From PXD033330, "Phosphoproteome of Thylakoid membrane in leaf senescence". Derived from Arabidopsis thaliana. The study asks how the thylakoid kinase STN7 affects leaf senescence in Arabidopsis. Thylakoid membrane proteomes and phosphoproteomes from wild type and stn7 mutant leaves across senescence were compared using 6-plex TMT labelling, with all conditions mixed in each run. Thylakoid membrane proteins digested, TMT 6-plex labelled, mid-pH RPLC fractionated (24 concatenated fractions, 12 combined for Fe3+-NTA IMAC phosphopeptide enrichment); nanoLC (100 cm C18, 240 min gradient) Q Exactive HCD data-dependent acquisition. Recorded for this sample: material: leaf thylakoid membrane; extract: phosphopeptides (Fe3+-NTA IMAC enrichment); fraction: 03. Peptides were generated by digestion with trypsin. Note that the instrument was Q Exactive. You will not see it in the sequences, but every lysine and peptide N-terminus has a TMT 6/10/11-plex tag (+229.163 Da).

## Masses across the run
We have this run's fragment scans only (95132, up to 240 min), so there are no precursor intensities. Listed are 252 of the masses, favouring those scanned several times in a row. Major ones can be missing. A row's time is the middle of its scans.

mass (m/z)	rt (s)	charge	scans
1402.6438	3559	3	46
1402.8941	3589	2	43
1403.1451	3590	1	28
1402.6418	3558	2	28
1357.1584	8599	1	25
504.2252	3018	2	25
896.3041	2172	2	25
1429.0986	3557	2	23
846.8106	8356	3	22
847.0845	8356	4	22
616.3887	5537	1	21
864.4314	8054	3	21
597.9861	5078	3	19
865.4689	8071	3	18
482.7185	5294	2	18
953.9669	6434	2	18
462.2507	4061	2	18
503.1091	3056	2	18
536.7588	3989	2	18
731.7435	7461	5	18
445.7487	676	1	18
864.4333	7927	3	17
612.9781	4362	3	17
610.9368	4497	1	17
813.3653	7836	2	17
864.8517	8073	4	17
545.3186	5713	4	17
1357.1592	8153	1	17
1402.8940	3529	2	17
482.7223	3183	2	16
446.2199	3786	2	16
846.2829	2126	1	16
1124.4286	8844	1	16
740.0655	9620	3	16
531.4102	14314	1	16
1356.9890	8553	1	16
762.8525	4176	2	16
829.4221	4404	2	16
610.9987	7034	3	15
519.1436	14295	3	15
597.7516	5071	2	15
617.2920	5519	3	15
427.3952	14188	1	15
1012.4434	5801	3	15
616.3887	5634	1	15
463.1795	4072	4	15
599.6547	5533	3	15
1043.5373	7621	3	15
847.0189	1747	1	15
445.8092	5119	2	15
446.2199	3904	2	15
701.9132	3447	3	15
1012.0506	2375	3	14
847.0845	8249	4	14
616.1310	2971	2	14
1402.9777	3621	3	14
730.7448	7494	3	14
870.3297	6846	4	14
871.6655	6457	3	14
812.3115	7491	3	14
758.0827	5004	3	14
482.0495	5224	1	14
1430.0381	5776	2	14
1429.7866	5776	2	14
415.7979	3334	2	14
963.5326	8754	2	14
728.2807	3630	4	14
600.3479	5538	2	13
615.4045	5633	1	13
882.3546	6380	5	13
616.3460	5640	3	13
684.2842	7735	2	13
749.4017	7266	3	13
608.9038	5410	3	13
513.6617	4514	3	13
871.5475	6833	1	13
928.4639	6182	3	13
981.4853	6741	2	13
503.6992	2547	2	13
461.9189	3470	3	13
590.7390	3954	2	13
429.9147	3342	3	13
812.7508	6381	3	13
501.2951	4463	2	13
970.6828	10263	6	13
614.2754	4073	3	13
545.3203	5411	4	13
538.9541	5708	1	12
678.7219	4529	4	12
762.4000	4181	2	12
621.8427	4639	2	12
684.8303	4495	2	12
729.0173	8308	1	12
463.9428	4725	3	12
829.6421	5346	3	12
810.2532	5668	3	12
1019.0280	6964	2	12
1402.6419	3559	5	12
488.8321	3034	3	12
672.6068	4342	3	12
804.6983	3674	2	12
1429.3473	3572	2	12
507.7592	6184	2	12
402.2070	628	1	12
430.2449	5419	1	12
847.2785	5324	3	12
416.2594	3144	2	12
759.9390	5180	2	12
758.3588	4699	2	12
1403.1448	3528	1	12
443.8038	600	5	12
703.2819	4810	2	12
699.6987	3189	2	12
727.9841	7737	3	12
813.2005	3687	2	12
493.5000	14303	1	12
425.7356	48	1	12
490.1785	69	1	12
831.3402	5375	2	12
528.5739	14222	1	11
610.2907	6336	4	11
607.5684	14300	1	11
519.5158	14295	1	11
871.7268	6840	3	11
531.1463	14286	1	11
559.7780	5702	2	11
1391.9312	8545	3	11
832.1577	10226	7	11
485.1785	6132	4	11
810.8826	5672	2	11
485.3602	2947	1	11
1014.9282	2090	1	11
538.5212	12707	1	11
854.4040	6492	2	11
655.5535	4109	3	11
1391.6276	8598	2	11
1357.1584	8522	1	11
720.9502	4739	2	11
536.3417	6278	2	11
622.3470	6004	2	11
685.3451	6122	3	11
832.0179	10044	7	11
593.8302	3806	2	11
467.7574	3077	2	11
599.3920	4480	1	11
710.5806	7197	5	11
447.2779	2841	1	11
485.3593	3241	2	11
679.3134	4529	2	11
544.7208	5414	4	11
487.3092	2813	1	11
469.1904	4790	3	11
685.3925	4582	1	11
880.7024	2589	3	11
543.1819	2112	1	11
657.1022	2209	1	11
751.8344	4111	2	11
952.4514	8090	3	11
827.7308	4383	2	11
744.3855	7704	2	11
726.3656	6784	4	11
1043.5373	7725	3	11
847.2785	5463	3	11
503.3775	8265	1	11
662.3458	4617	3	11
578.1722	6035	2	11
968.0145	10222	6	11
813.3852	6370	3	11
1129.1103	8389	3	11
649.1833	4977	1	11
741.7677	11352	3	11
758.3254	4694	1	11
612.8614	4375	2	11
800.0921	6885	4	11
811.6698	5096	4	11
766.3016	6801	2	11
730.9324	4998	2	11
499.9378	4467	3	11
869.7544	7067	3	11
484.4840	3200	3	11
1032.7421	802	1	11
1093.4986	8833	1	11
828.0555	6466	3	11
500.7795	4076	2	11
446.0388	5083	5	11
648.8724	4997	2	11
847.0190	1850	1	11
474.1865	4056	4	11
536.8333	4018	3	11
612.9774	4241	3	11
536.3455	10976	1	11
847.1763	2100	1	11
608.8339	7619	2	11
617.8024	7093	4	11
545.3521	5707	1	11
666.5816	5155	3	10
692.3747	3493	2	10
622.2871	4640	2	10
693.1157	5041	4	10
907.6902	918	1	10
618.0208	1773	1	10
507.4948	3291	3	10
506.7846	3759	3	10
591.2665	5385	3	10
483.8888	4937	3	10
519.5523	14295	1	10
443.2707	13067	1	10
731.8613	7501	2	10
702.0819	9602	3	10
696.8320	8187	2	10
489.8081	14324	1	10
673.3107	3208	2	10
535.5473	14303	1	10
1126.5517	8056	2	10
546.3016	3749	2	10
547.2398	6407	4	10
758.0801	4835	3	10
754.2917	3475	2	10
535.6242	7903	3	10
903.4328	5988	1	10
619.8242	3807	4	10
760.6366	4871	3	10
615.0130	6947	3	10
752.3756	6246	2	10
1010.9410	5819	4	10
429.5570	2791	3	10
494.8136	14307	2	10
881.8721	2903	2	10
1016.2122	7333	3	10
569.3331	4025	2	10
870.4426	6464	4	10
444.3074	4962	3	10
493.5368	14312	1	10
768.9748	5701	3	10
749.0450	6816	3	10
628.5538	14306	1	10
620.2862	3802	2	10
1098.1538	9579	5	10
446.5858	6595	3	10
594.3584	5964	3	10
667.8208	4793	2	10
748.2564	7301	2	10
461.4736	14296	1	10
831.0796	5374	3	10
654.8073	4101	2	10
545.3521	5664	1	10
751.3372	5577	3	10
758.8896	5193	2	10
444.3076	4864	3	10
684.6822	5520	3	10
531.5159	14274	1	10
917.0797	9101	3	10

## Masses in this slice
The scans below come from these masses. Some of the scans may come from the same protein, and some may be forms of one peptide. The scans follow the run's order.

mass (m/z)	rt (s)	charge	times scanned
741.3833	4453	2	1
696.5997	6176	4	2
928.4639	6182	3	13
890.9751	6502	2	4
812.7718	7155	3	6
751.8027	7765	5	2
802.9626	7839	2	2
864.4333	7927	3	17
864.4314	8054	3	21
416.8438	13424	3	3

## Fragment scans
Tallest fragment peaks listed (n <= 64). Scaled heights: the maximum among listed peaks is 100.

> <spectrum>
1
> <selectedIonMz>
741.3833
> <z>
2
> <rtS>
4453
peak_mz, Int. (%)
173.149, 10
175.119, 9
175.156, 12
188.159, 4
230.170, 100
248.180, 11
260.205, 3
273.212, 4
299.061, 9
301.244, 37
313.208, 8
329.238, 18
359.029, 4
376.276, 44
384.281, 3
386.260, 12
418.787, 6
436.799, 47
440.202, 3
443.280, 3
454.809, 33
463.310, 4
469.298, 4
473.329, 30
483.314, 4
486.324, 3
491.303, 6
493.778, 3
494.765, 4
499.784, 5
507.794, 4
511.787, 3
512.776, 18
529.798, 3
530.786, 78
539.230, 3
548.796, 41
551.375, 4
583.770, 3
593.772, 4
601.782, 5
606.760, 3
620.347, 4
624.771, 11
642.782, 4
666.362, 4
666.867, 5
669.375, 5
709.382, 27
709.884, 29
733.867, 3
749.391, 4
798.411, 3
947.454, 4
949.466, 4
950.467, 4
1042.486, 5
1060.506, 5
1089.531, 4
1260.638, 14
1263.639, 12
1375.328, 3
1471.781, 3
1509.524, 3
Ion assignments: 230.170 is tag ion, 301.244 is a(1)+, 329.238 is b(1)+, 376.276 is y(1)+, 386.260 is b(2)+, 469.298 is b(3)-CH4SO+, 491.303 is y(2)+, 620.347 is y(3)+, 669.375 is b(5)-CH4SO+, 709.382 is prec-CH4SO++, 709.884 is prec-CH4SO++ isotope, 749.391 is y(4)+, 949.466 is y(6)+, 950.467 is y(6)+ isotope, 1042.486 is b(8)-CH4SO+, 1089.531 is y(8)-CH4SO+
Best match: VGM[+15.9949]AEEEDK
Match probability: 0.99
Could also be: nothing close

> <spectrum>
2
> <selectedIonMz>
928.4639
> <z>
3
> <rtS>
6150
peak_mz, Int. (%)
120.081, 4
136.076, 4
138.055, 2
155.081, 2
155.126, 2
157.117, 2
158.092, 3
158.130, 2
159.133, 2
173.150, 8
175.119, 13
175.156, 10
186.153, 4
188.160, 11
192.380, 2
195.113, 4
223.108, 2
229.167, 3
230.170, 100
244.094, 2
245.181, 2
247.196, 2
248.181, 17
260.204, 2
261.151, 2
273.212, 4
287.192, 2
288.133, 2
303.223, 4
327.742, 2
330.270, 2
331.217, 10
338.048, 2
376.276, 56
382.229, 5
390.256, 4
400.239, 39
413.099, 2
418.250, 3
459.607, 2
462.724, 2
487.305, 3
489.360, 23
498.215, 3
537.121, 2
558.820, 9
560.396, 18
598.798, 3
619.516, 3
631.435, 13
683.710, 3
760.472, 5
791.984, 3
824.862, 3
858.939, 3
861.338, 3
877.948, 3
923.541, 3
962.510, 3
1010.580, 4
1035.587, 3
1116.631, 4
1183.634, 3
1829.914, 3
Ion assignments: 136.076 is Y immonium, 230.170 is tag ion, 245.181 is y(2)++, 303.223 is a(1)+, 331.217 is b(1)+, 376.276 is y(1)+, 390.256 is a(2)+, 400.239 is b(2)-H2O+, 418.250 is b(2)+, 487.305 is a(3)+, 489.360 is y(2)+, 558.820 is b(6)++, 560.396 is y(3)+, 631.435 is y(4)+, 760.472 is y(5)+, 923.541 is y(6)+, 1010.580 is y(7)+, 1116.631 is b(6)+
Best match: TSPEKDEM[+15.9949]AT[+79.9663]ESYEAAIK
Match probability: 0.80
Could also be: TSPEKDEM[+15.9949]ATES[+79.9663]YEAAIK, probability 0.15
Positional isomers that this scan does not fully resolve.

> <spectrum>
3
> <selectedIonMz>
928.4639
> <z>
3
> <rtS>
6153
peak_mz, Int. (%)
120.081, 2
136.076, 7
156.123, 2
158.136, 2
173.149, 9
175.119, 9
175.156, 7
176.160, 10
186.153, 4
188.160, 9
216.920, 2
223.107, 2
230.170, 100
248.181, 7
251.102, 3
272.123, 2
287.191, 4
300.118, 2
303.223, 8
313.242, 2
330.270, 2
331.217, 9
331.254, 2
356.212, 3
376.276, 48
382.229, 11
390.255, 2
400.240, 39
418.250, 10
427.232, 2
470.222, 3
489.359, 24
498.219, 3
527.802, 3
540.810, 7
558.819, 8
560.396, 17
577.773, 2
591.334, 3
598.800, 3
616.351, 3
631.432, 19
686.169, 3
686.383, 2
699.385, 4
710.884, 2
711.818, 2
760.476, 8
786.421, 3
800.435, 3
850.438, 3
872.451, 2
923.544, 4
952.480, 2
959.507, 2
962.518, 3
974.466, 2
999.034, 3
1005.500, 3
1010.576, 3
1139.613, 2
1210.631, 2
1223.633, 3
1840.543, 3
Ion assignments: 136.076 is Y immonium, 223.107 is int. SY-CO, 230.170 is tag ion, 251.102 is int. SY, 272.123 is int. EAA, 303.223 is a(1)+, 331.217 is b(1)+, 376.276 is y(1)+, 390.255 is a(2)+, 400.240 is b(2)-H2O+, 418.250 is b(2)+, 489.359 is y(2)+, 558.819 is b(6)++, 560.396 is y(3)+, 631.432 is y(4)+, 699.385 is int. PEKD, 760.476 is y(5)+, 923.544 is y(6)+, 1010.576 is y(7)+, 1139.613 is y(8)+
Best match: TSPEKDEM[+15.9949]AT[+79.9663]ESYEAAIK
Match probability: 0.70
Could also be: TS[+79.9663]PEKDEM[+15.9949]ATESYEAAIK, probability 0.30
Positional isomers that this scan does not fully resolve.

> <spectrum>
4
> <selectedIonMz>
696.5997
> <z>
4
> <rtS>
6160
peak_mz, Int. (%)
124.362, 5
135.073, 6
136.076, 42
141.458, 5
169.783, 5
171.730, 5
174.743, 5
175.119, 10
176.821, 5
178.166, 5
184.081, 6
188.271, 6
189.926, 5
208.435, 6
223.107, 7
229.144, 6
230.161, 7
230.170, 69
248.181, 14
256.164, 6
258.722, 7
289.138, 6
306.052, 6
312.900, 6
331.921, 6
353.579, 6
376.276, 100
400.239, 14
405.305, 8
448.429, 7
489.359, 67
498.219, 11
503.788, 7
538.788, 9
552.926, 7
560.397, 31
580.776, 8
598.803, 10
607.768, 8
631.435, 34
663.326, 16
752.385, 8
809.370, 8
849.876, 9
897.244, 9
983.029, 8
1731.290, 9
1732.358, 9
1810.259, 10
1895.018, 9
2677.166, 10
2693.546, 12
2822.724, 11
Ion assignments: 136.076 is Y immonium, 230.170 is tag ion, 256.164 is int. AAI, 376.276 is y(1)+, 400.239 is b(2)-H3PO4+, 489.359 is y(2)+, 498.219 is b(2)+, 560.397 is y(3)+, 598.803 is b(6)++, 631.435 is y(4)+, 663.326 is b(7)++
Best match: TS[+79.9663]PEKDEM[+15.9949]ATESYEAAIK
Match probability: 0.70
Could also be: T[+79.9663]SPEKDEM[+15.9949]ATESYEAAIK, probability 0.20
Positional isomers that this scan does not fully resolve.

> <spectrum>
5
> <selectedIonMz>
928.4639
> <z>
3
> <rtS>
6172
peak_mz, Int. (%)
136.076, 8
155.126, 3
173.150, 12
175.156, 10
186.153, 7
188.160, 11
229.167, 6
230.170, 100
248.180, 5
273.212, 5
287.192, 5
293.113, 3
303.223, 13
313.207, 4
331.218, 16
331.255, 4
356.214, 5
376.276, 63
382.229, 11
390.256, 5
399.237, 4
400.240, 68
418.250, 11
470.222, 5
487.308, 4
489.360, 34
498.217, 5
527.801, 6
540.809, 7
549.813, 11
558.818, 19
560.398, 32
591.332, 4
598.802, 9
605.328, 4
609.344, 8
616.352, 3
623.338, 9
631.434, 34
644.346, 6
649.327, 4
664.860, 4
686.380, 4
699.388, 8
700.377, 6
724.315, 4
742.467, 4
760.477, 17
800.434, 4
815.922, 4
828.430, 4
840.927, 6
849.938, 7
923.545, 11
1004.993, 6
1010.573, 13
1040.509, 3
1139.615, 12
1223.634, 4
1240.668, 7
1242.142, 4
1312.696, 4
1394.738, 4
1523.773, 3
Ion assignments: 136.076 is Y immonium, 230.170 is tag ion, 293.113 is int. YE, 303.223 is a(1)+, 331.218 is b(1)+, 376.276 is y(1)+, 400.240 is b(2)-H3PO4+, 470.222 is a(2)+, 487.308 is int. EK, 489.360 is y(2)+, 498.217 is b(2)+, 549.813 is b(6)-H3PO4++, 560.398 is y(3)+, 598.802 is b(6)++, 631.434 is y(4)+, 699.388 is int. PEKD, 724.315 is b(4)+, 742.467 is y(5)-H2O+, 760.477 is y(5)+, 828.430 is int. PEKDE, 923.545 is y(6)+, 1010.573 is y(7)+, 1139.615 is y(8)+, 1223.634 is y(9)-NH3+, 1240.668 is y(9)+, 1394.738 is y(11)-CH4SO+, 1523.773 is y(12)-CH4SO+
Best match: TS[+79.9663]PEKDEM[+15.9949]ATESYEAAIK
Match probability: 0.80
Could also be: TSPEKDEM[+15.9949]AT[+79.9663]ESYEAAIK, probability 0.15
Positional isomers that this scan does not fully resolve.

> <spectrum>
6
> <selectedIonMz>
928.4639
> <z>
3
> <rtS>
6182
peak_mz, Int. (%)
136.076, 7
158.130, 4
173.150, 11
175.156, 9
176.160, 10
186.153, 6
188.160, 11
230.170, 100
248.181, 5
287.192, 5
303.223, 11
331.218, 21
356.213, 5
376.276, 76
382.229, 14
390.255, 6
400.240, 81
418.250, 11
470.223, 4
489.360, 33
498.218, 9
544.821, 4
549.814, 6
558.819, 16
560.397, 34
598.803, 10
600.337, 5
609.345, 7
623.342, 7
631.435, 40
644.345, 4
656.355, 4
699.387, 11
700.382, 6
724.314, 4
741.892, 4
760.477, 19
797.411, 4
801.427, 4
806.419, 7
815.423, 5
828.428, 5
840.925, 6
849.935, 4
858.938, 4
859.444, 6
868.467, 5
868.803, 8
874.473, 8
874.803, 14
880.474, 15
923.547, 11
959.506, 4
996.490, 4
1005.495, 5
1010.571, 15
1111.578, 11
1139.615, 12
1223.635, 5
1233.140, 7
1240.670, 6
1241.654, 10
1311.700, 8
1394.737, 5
Ion assignments: 136.076 is Y immonium, 230.170 is tag ion, 303.223 is a(1)+, 331.218 is b(1)+, 376.276 is y(1)+, 400.240 is b(2)-H3PO4+, 470.223 is a(2)+, 489.360 is y(2)+, 498.218 is b(2)+, 549.814 is b(6)-H3PO4++, 560.397 is y(3)+, 598.803 is b(6)++, 631.435 is y(4)+, 656.355 is y(10)++, 699.387 is int. PEKD, 724.314 is b(4)+, 760.477 is y(5)+, 828.428 is int. PEKDE, 923.547 is y(6)+, 1010.571 is y(7)+, 1139.615 is y(8)+, 1223.635 is y(9)-NH3+, 1240.670 is y(9)+, 1311.700 is y(10)+, 1394.737 is y(11)-CH4SO+
Best match: TS[+79.9663]PEKDEM[+15.9949]ATESYEAAIK
Match probability: 0.95
Could also be: nothing close

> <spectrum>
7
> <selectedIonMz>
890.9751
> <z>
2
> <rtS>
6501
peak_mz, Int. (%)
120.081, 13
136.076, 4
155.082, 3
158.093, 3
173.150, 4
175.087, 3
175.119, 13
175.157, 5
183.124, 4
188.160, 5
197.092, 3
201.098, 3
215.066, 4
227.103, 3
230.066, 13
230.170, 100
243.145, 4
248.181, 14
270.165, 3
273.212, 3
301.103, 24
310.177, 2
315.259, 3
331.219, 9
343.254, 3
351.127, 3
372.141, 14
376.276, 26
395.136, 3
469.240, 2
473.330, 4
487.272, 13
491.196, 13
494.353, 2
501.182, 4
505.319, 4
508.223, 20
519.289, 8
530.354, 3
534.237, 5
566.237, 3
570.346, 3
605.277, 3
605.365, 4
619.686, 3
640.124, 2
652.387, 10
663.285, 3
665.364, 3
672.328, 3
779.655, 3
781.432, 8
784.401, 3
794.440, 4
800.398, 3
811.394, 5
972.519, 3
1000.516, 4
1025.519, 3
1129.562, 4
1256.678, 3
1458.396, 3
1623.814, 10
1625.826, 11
Ion assignments: 230.170 is tag ion, 315.259 is a(1)+, 343.254 is b(1)+, 376.276 is y(1)+, 652.387 is b(4)+, 800.398 is y(5)+, 1129.562 is y(9)+
Best match: LTAHANGSS[+79.9663]SGIK
Match probability: 0.40
Could also be: LTAHANGSSS[+79.9663]GIK, probability 0.35; LTAHANGS[+79.9663]SSGIK, probability 0.15
Positional isomers that this scan does not fully resolve.

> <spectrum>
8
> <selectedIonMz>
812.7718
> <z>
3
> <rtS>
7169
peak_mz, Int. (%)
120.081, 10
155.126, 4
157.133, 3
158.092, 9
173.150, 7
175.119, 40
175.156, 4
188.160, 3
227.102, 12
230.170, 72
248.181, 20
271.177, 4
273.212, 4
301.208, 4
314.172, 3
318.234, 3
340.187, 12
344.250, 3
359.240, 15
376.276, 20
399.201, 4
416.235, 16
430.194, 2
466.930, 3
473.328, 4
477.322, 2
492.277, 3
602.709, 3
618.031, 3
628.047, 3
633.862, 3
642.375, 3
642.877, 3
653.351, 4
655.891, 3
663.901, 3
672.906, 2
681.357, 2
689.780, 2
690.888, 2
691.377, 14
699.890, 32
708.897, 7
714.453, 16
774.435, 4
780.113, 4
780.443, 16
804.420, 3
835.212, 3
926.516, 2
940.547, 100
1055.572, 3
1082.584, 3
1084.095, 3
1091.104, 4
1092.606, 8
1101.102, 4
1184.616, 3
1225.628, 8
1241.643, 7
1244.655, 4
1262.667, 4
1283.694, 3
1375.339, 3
Ion assignments: 158.092 is y(1)-NH3+, 175.119 is y(1)+, 227.102 is int. PE, 230.170 is tag ion, 271.177 is y(2)-NH3+, 273.212 is a(1)+, 301.208 is b(1)+, 314.172 is int. LEA, 340.187 is int. PEL, 359.240 is y(3)+, 416.235 is b(2)+, 642.375 is b(8)-H3PO4++, 642.877 is b(8)-H3PO4++ isotope, 653.351 is int. PELLEA, 699.890 is b(9)-H3PO4++, 714.453 is y(6)+, 780.113 is prec-H3PO4+++, 940.547 is y(8)+, 1055.572 is y(9)+, 1184.616 is y(10)+, 1283.694 is y(11)+
Best match: ADS[+79.9663]GRKVEDPELLEAIR
Match probability: 0.99
Could also be: nothing close

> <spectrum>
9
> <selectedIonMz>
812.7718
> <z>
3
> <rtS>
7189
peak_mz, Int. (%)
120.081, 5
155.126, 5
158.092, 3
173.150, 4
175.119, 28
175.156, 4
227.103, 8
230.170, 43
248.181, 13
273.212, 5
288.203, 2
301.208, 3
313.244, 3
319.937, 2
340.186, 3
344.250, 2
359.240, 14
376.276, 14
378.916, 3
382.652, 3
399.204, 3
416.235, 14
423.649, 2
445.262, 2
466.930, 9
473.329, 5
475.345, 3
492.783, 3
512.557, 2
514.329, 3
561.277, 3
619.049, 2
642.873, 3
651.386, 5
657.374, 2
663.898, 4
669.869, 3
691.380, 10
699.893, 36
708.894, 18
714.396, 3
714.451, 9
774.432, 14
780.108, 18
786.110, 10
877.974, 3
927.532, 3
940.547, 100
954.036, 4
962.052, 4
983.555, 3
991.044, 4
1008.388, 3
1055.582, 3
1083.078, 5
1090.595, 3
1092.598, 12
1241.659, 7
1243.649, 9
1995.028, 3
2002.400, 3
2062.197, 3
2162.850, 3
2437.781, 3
Same precursor as scan 8 and at about the same time. Recurring here: scan 8's b(1)+, b(2)+, y(1)+, y(3)+, y(6)+, y(8)+ and y(9)+.
Ion assignments: 158.092 is y(1)-NH3+, 175.119 is y(1)+, 227.103 is int. PE, 230.170 is tag ion, 273.212 is a(1)+, 288.203 is y(2)+, 301.208 is b(1)+, 340.186 is int. PEL, 359.240 is y(3)+, 416.235 is b(2)+, 699.893 is b(9)-H3PO4++, 714.451 is y(6)+, 780.108 is prec-H3PO4+++, 927.532 is y(14)++, 940.547 is y(8)+, 962.052 is y(15)-H3PO4++, 1055.582 is y(9)+
Best match: ADS[+79.9663]GRKVEDPELLEAIR
Match probability: 0.99
Could also be: nothing close

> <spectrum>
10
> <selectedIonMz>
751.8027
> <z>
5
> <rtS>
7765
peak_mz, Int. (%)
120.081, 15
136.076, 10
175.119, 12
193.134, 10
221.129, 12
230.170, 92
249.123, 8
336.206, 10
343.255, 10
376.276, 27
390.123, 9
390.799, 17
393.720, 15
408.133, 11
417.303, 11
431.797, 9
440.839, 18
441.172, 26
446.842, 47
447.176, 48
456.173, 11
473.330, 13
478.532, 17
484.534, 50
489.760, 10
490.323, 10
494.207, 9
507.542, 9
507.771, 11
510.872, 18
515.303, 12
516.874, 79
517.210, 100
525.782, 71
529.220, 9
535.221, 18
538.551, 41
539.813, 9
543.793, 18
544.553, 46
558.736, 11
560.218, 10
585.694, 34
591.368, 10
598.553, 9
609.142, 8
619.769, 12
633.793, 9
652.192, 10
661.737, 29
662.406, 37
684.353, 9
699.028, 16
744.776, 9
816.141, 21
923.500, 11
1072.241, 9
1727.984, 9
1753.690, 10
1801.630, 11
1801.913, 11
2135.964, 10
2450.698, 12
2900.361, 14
Ion assignments: 120.081 is F immonium, 136.076 is Y immonium, 230.170 is tag ion, 343.255 is b(1)+, 376.276 is y(1)+, 490.323 is b(2)+, 591.368 is b(3)+, 662.406 is b(4)+, 923.500 is b(7)+
Best match: LFTASSSAM[+15.9949]AY[+79.9663]GLEPQKSGEKPSVEK
Match probability: 0.45
Could also be: LFTASSSAM[+15.9949]AYGLEPQKSGEKPS[+79.9663]VEK, probability 0.05
Positional isomers that this scan does not fully resolve.

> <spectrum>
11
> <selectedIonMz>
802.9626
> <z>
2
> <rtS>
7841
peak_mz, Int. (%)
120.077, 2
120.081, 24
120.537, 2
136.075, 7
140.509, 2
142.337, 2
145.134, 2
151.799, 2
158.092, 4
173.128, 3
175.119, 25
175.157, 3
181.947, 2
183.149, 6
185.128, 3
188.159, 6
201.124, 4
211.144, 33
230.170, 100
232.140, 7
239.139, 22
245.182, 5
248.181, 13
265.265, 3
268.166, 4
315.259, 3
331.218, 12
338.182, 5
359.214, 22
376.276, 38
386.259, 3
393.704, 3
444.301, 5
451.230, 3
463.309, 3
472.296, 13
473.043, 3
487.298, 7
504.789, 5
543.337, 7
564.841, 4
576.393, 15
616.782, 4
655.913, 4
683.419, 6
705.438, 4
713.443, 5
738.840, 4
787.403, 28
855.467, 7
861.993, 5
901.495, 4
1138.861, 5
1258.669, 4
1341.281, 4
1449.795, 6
Ion assignments: 230.170 is tag ion, 331.218 is a(1)+, 359.214 is b(1)+, 376.276 is y(1)+, 444.301 is a(2)+, 472.296 is b(2)+, 543.337 is b(3)+, 576.393 is y(3)+, 705.438 is y(4)+, 787.403 is b(5)+
Best match: ELAEDIESLK
Match probability: 0.99
Could also be: nothing close

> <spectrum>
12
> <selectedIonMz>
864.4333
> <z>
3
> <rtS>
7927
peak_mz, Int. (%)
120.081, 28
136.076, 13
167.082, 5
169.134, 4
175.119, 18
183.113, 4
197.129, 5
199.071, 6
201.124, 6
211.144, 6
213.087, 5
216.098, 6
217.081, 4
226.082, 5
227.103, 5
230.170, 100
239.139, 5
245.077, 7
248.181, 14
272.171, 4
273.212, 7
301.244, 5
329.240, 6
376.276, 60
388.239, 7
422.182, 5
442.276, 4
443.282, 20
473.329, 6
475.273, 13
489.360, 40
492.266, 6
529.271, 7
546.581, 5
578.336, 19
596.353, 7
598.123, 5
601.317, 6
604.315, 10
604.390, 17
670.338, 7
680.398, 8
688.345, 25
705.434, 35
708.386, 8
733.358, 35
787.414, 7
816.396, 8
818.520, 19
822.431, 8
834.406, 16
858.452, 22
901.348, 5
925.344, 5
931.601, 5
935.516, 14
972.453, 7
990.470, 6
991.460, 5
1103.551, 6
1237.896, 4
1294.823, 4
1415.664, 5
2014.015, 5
Ion assignments: 230.170 is tag ion, 273.212 is a(1)+, 376.276 is y(1)+, 388.239 is b(2)+, 475.273 is b(3)+, 489.360 is y(2)+, 604.315 is b(4)+, 604.390 is y(3)+, 705.434 is y(4)+, 733.358 is b(5)+, 816.396 is b(6)-H2O+, 818.520 is y(5)+, 834.406 is b(6)+, 931.601 is y(6)+, 1103.551 is b(9)-H3PO4+
Best match: ASSEETSS[+79.9663]IDTNELITDLK
Match probability: 0.40
Could also be: ASSEETS[+79.9663]SIDTNELITDLK, probability 0.40; ASSEETSSIDT[+79.9663]NELITDLK, probability 0.15
Positional isomers that this scan does not fully resolve.

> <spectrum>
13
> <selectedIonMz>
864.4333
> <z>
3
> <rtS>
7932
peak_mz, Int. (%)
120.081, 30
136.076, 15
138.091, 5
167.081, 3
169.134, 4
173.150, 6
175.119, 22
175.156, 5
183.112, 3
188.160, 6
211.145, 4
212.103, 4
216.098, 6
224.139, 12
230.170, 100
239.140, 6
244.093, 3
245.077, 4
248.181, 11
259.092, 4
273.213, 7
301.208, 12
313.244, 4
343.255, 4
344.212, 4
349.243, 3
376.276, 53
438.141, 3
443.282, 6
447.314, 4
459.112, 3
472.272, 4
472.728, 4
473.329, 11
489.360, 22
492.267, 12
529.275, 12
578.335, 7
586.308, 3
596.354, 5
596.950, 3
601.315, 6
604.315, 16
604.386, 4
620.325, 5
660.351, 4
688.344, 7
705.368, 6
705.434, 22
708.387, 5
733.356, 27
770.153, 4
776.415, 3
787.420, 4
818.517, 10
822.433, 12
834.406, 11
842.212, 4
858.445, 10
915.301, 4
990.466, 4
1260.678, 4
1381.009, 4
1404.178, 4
Ion assignments: 230.170 is tag ion, 273.213 is a(1)+, 301.208 is b(1)+, 344.212 is y(4)-H2O++, 376.276 is y(1)+, 489.360 is y(2)+, 586.308 is b(4)-H2O+, 604.315 is b(4)+, 604.386 is y(3)+, 705.434 is y(4)+, 733.356 is b(5)+, 818.517 is y(5)+, 834.406 is b(6)+, 990.466 is b(8)-H3PO4+
Best match: ASSEETS[+79.9663]SIDTNELITDLK
Match probability: 0.50
Could also be: ASSEETSS[+79.9663]IDTNELITDLK, probability 0.30; ASSEETSSIDT[+79.9663]NELITDLK, probability 0.15
Positional isomers that this scan does not fully resolve.

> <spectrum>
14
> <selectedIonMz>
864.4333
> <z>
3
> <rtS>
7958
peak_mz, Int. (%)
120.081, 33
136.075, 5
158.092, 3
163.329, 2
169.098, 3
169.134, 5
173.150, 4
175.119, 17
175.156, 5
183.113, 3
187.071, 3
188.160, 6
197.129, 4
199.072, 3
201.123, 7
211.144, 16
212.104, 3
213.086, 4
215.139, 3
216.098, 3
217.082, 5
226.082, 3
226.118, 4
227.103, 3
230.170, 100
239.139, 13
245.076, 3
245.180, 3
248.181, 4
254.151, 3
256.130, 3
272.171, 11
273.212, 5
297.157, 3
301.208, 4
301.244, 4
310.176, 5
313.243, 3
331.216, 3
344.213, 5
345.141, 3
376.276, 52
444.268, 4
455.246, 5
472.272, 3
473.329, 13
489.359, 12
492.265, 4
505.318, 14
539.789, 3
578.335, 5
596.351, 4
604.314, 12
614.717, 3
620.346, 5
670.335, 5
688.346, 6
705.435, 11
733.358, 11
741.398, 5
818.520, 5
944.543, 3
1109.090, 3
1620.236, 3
Ion assignments: 230.170 is tag ion, 273.212 is a(1)+, 301.208 is b(1)+, 344.213 is y(4)-H2O++, 345.141 is int. TNE, 376.276 is y(1)+, 489.359 is y(2)+, 604.314 is b(4)+, 705.435 is y(4)+, 733.358 is b(5)+, 818.520 is y(5)+
Best match: ASSEET[+79.9663]SSIDTNELITDLK
Match probability: 0.30
Could also be: ASSEETS[+79.9663]SIDTNELITDLK, probability 0.30; ASSEETSS[+79.9663]IDTNELITDLK, probability 0.15; ASSEETSSIDT[+79.9663]NELITDLK, probability 0.10
Positional isomers that this scan does not fully resolve.

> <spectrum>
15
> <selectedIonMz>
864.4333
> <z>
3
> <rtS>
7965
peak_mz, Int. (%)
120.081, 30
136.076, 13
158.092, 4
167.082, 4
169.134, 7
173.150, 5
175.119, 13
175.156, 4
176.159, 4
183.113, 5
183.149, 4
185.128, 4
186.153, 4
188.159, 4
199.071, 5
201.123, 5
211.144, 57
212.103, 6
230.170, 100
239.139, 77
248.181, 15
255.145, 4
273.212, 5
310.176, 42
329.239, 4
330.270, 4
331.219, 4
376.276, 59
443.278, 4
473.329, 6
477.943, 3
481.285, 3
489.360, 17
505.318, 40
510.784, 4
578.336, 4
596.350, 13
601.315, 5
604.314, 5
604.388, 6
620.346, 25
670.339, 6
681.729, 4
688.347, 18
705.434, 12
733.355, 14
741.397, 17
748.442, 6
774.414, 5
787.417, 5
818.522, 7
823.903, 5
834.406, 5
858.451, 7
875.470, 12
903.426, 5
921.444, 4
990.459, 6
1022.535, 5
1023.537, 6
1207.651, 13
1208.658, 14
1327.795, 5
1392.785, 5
Ion assignments: 230.170 is tag ion, 273.212 is a(1)+, 376.276 is y(1)+, 489.360 is y(2)+, 604.314 is b(4)+, 604.388 is y(3)+, 705.434 is y(4)+, 733.355 is b(5)+, 818.522 is y(5)+, 834.406 is b(6)+, 903.426 is b(7)-H2O+, 921.444 is b(7)+, 990.459 is b(8)-H3PO4+
Best match: ASSEETSS[+79.9663]IDTNELITDLK
Match probability: 0.50
Could also be: ASSEETSSIDT[+79.9663]NELITDLK, probability 0.30; ASSEETS[+79.9663]SIDTNELITDLK, probability 0.15
Positional isomers that this scan does not fully resolve.

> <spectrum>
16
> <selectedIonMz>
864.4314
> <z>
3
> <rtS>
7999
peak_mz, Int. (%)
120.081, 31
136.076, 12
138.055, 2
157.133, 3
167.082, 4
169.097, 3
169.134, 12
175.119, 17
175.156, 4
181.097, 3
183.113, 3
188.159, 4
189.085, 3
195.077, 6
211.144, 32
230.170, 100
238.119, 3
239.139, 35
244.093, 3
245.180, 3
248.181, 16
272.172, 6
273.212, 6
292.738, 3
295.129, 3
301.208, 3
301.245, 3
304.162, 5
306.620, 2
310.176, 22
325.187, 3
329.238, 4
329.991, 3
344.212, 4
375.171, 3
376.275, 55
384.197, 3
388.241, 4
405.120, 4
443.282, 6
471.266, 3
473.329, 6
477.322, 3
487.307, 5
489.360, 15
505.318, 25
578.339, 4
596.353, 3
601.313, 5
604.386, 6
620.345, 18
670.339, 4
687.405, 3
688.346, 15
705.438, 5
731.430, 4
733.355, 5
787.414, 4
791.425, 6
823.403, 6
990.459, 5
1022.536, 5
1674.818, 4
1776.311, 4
Ion assignments: 230.170 is tag ion, 245.180 is y(2)++, 273.212 is a(1)+, 301.208 is b(1)+, 344.212 is y(4)-H2O++, 376.275 is y(1)+, 388.241 is b(2)+, 489.360 is y(2)+, 604.386 is y(3)+, 705.438 is y(4)+, 733.355 is b(5)+, 990.459 is b(8)-H3PO4+
Best match: ASSEET[+79.9663]SSIDTNELITDLK
Match probability: 0.35
Could also be: ASSEETS[+79.9663]SIDTNELITDLK, probability 0.25; ASSEETSS[+79.9663]IDTNELITDLK, probability 0.20; ASSEETSSIDT[+79.9663]NELITDLK, probability 0.10
Positional isomers that this scan does not fully resolve.

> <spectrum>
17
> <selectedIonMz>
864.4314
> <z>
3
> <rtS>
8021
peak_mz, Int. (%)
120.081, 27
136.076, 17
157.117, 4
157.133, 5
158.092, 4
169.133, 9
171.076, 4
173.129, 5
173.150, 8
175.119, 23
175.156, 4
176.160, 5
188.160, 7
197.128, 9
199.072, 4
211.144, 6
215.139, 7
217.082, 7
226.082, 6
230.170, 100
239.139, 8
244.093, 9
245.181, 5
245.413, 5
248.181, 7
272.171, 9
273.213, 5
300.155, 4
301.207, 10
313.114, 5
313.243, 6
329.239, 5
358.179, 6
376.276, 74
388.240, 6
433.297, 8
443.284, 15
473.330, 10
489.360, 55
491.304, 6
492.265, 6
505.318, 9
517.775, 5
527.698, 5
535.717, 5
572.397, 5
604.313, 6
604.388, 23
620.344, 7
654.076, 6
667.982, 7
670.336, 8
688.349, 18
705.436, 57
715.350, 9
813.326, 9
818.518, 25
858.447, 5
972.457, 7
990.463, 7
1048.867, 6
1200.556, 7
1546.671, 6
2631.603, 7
Ion assignments: 230.170 is tag ion, 245.181 is y(2)++, 273.213 is a(1)+, 301.207 is b(1)+, 376.276 is y(1)+, 388.240 is b(2)+, 489.360 is y(2)+, 604.388 is y(3)+, 705.436 is y(4)+, 715.350 is b(5)-H3PO4+, 813.326 is b(5)+, 818.518 is y(5)+, 990.463 is b(8)-H3PO4+
Best match: ASS[+79.9663]EETSSIDTNELITDLK
Match probability: 0.90
Could also be: nothing close

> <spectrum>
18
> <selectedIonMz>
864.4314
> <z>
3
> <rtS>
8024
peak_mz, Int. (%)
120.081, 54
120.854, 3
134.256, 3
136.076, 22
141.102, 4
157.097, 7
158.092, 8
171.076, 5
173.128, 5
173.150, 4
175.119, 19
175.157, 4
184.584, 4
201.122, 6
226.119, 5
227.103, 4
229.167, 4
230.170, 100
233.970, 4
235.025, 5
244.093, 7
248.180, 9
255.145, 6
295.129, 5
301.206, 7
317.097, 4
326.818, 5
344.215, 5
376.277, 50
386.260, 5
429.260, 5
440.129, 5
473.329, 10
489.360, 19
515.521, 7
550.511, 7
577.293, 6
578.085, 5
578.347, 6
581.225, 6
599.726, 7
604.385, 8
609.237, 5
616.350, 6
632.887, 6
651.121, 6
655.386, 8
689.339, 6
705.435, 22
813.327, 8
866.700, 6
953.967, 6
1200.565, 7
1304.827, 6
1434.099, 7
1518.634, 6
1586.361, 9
Ion assignments: 230.170 is tag ion, 301.206 is b(1)+, 344.215 is y(4)-H2O++, 376.277 is y(1)+, 489.360 is y(2)+, 604.385 is y(3)+, 705.435 is y(4)+, 813.327 is b(5)+
Best match: ASS[+79.9663]EETSSIDTNELITDLK
Match probability: 0.45
Could also be: AS[+79.9663]SEETSSIDTNELITDLK, probability 0.25; ASSEET[+79.9663]SSIDTNELITDLK, probability 0.10; ASSEETS[+79.9663]SIDTNELITDLK, probability 0.05
Positional isomers that this scan does not fully resolve.

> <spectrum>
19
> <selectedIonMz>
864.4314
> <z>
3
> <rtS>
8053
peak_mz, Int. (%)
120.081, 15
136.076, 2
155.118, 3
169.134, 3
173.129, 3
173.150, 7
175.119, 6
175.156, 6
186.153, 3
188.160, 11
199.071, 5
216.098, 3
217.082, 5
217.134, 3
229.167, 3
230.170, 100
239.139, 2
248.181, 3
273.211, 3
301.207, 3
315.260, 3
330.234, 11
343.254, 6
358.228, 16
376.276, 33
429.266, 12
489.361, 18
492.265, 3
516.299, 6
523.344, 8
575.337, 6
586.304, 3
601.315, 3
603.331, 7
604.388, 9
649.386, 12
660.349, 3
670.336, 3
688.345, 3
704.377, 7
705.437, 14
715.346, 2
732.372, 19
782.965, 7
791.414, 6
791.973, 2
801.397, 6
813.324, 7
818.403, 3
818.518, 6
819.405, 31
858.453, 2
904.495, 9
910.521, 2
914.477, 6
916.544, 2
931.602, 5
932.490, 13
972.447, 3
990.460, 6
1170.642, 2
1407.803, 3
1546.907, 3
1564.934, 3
The same precursor as scan 17. Shared peaks include scan 17's b(1)+, b(5)+, y(1)+, y(2)+, y(3)+, y(4)+ and y(5)+.
Ion assignments: 230.170 is tag ion, 273.211 is a(1)+, 301.207 is b(1)+, 376.276 is y(1)+, 489.361 is y(2)+, 586.304 is b(4)-H3PO4+, 604.388 is y(3)+, 705.437 is y(4)+, 715.346 is b(5)-H3PO4+, 813.324 is b(5)+, 818.518 is y(5)+, 931.602 is y(6)+, 990.460 is b(8)-H3PO4+
Best match: ASS[+79.9663]EETSSIDTNELITDLK
Match probability: 0.55
Could also be: AS[+79.9663]SEETSSIDTNELITDLK, probability 0.40
Positional isomers that this scan does not fully resolve.

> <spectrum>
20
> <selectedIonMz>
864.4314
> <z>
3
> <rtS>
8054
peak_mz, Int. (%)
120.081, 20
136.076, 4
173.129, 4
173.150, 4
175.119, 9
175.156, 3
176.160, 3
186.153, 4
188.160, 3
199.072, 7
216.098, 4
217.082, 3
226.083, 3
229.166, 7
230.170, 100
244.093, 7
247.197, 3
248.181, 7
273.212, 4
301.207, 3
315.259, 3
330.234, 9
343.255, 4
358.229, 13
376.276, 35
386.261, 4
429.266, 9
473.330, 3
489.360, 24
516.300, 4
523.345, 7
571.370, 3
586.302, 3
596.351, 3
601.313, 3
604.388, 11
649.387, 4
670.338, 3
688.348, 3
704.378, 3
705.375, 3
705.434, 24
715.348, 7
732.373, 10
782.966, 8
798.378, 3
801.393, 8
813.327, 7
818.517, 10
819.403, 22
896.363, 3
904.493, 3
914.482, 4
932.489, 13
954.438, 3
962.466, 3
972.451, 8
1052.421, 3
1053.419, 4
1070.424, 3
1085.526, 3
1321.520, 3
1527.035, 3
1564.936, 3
The same precursor as scan 17. Shared peaks include scan 17's b(1)+, b(5)+, y(1)+, y(2)+, y(3)+, y(4)+ and y(5)+.
Ion assignments: 230.170 is tag ion, 273.212 is a(1)+, 301.207 is b(1)+, 376.276 is y(1)+, 489.360 is y(2)+, 586.302 is b(4)-H3PO4+, 604.388 is y(3)+, 705.434 is y(4)+, 715.348 is b(5)-H3PO4+, 813.327 is b(5)+, 818.517 is y(5)+, 896.363 is b(6)-H2O+, 1070.424 is b(8)-H2O+
Best match: ASS[+79.9663]EETSSIDTNELITDLK
Match probability: 0.50
Could also be: AS[+79.9663]SEETSSIDTNELITDLK, probability 0.35
Positional isomers that this scan does not fully resolve.

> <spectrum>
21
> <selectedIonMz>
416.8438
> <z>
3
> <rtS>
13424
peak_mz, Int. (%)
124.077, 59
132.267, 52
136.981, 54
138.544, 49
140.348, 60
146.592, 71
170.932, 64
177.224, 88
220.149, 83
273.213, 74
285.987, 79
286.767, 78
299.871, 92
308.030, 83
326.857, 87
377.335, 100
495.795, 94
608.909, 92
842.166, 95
Ion assignments: no assignments
Best match: unknown

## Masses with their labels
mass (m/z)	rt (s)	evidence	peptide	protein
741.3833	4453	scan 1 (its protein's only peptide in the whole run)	VGM[+15.9949]AEEEDK	Uncharacterized protein AT4g17720 (O23612) (rests on one peptide)
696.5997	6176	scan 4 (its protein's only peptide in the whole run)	TS[+79.9663]PEKDEM[+15.9949]ATESYEAAIK (site uncertain)	BCA4 (rests on one peptide)
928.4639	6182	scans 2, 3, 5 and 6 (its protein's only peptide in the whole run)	TS[+79.9663]PEKDEM[+15.9949]ATESYEAAIK	BCA4 (rests on one peptide)
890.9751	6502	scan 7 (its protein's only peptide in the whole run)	LTAHANGSS[+79.9663]SGIK (site uncertain)	Pyridoxal phosphate (PLP)-dependent transferases superfamily protein (A0A5S9YHY8) (rests on one peptide)
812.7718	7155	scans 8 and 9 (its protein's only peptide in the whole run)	ADS[+79.9663]GRKVEDPELLEAIR	ACR11 (rests on one peptide)
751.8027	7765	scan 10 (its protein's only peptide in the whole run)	LFTASSSAM[+15.9949]AY[+79.9663]GLEPQKSGEKPSVEK (only a guess)	CW-type domain-containing protein (A0A178V6B9), if the peptide is right (rests on one peptide)
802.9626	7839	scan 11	ELAEDIESLK	CURT1A
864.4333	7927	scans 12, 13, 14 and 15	ASSEETSS[+79.9663]IDTNELITDLK (site uncertain)	CURT1A
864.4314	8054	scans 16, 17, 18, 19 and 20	ASS[+79.9663]EETSSIDTNELITDLK	CURT1A
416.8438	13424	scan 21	unknown	-

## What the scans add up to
- Scans 11, 12, 13, 14, 15, 16, 17, 18, 19 and 20: 2 peptides of Protein CURVATURE THYLAKOID 1A, chloroplastic (CURT1A, O04616). These scans cover residues 63-81 and 148-157 of its 164 residues.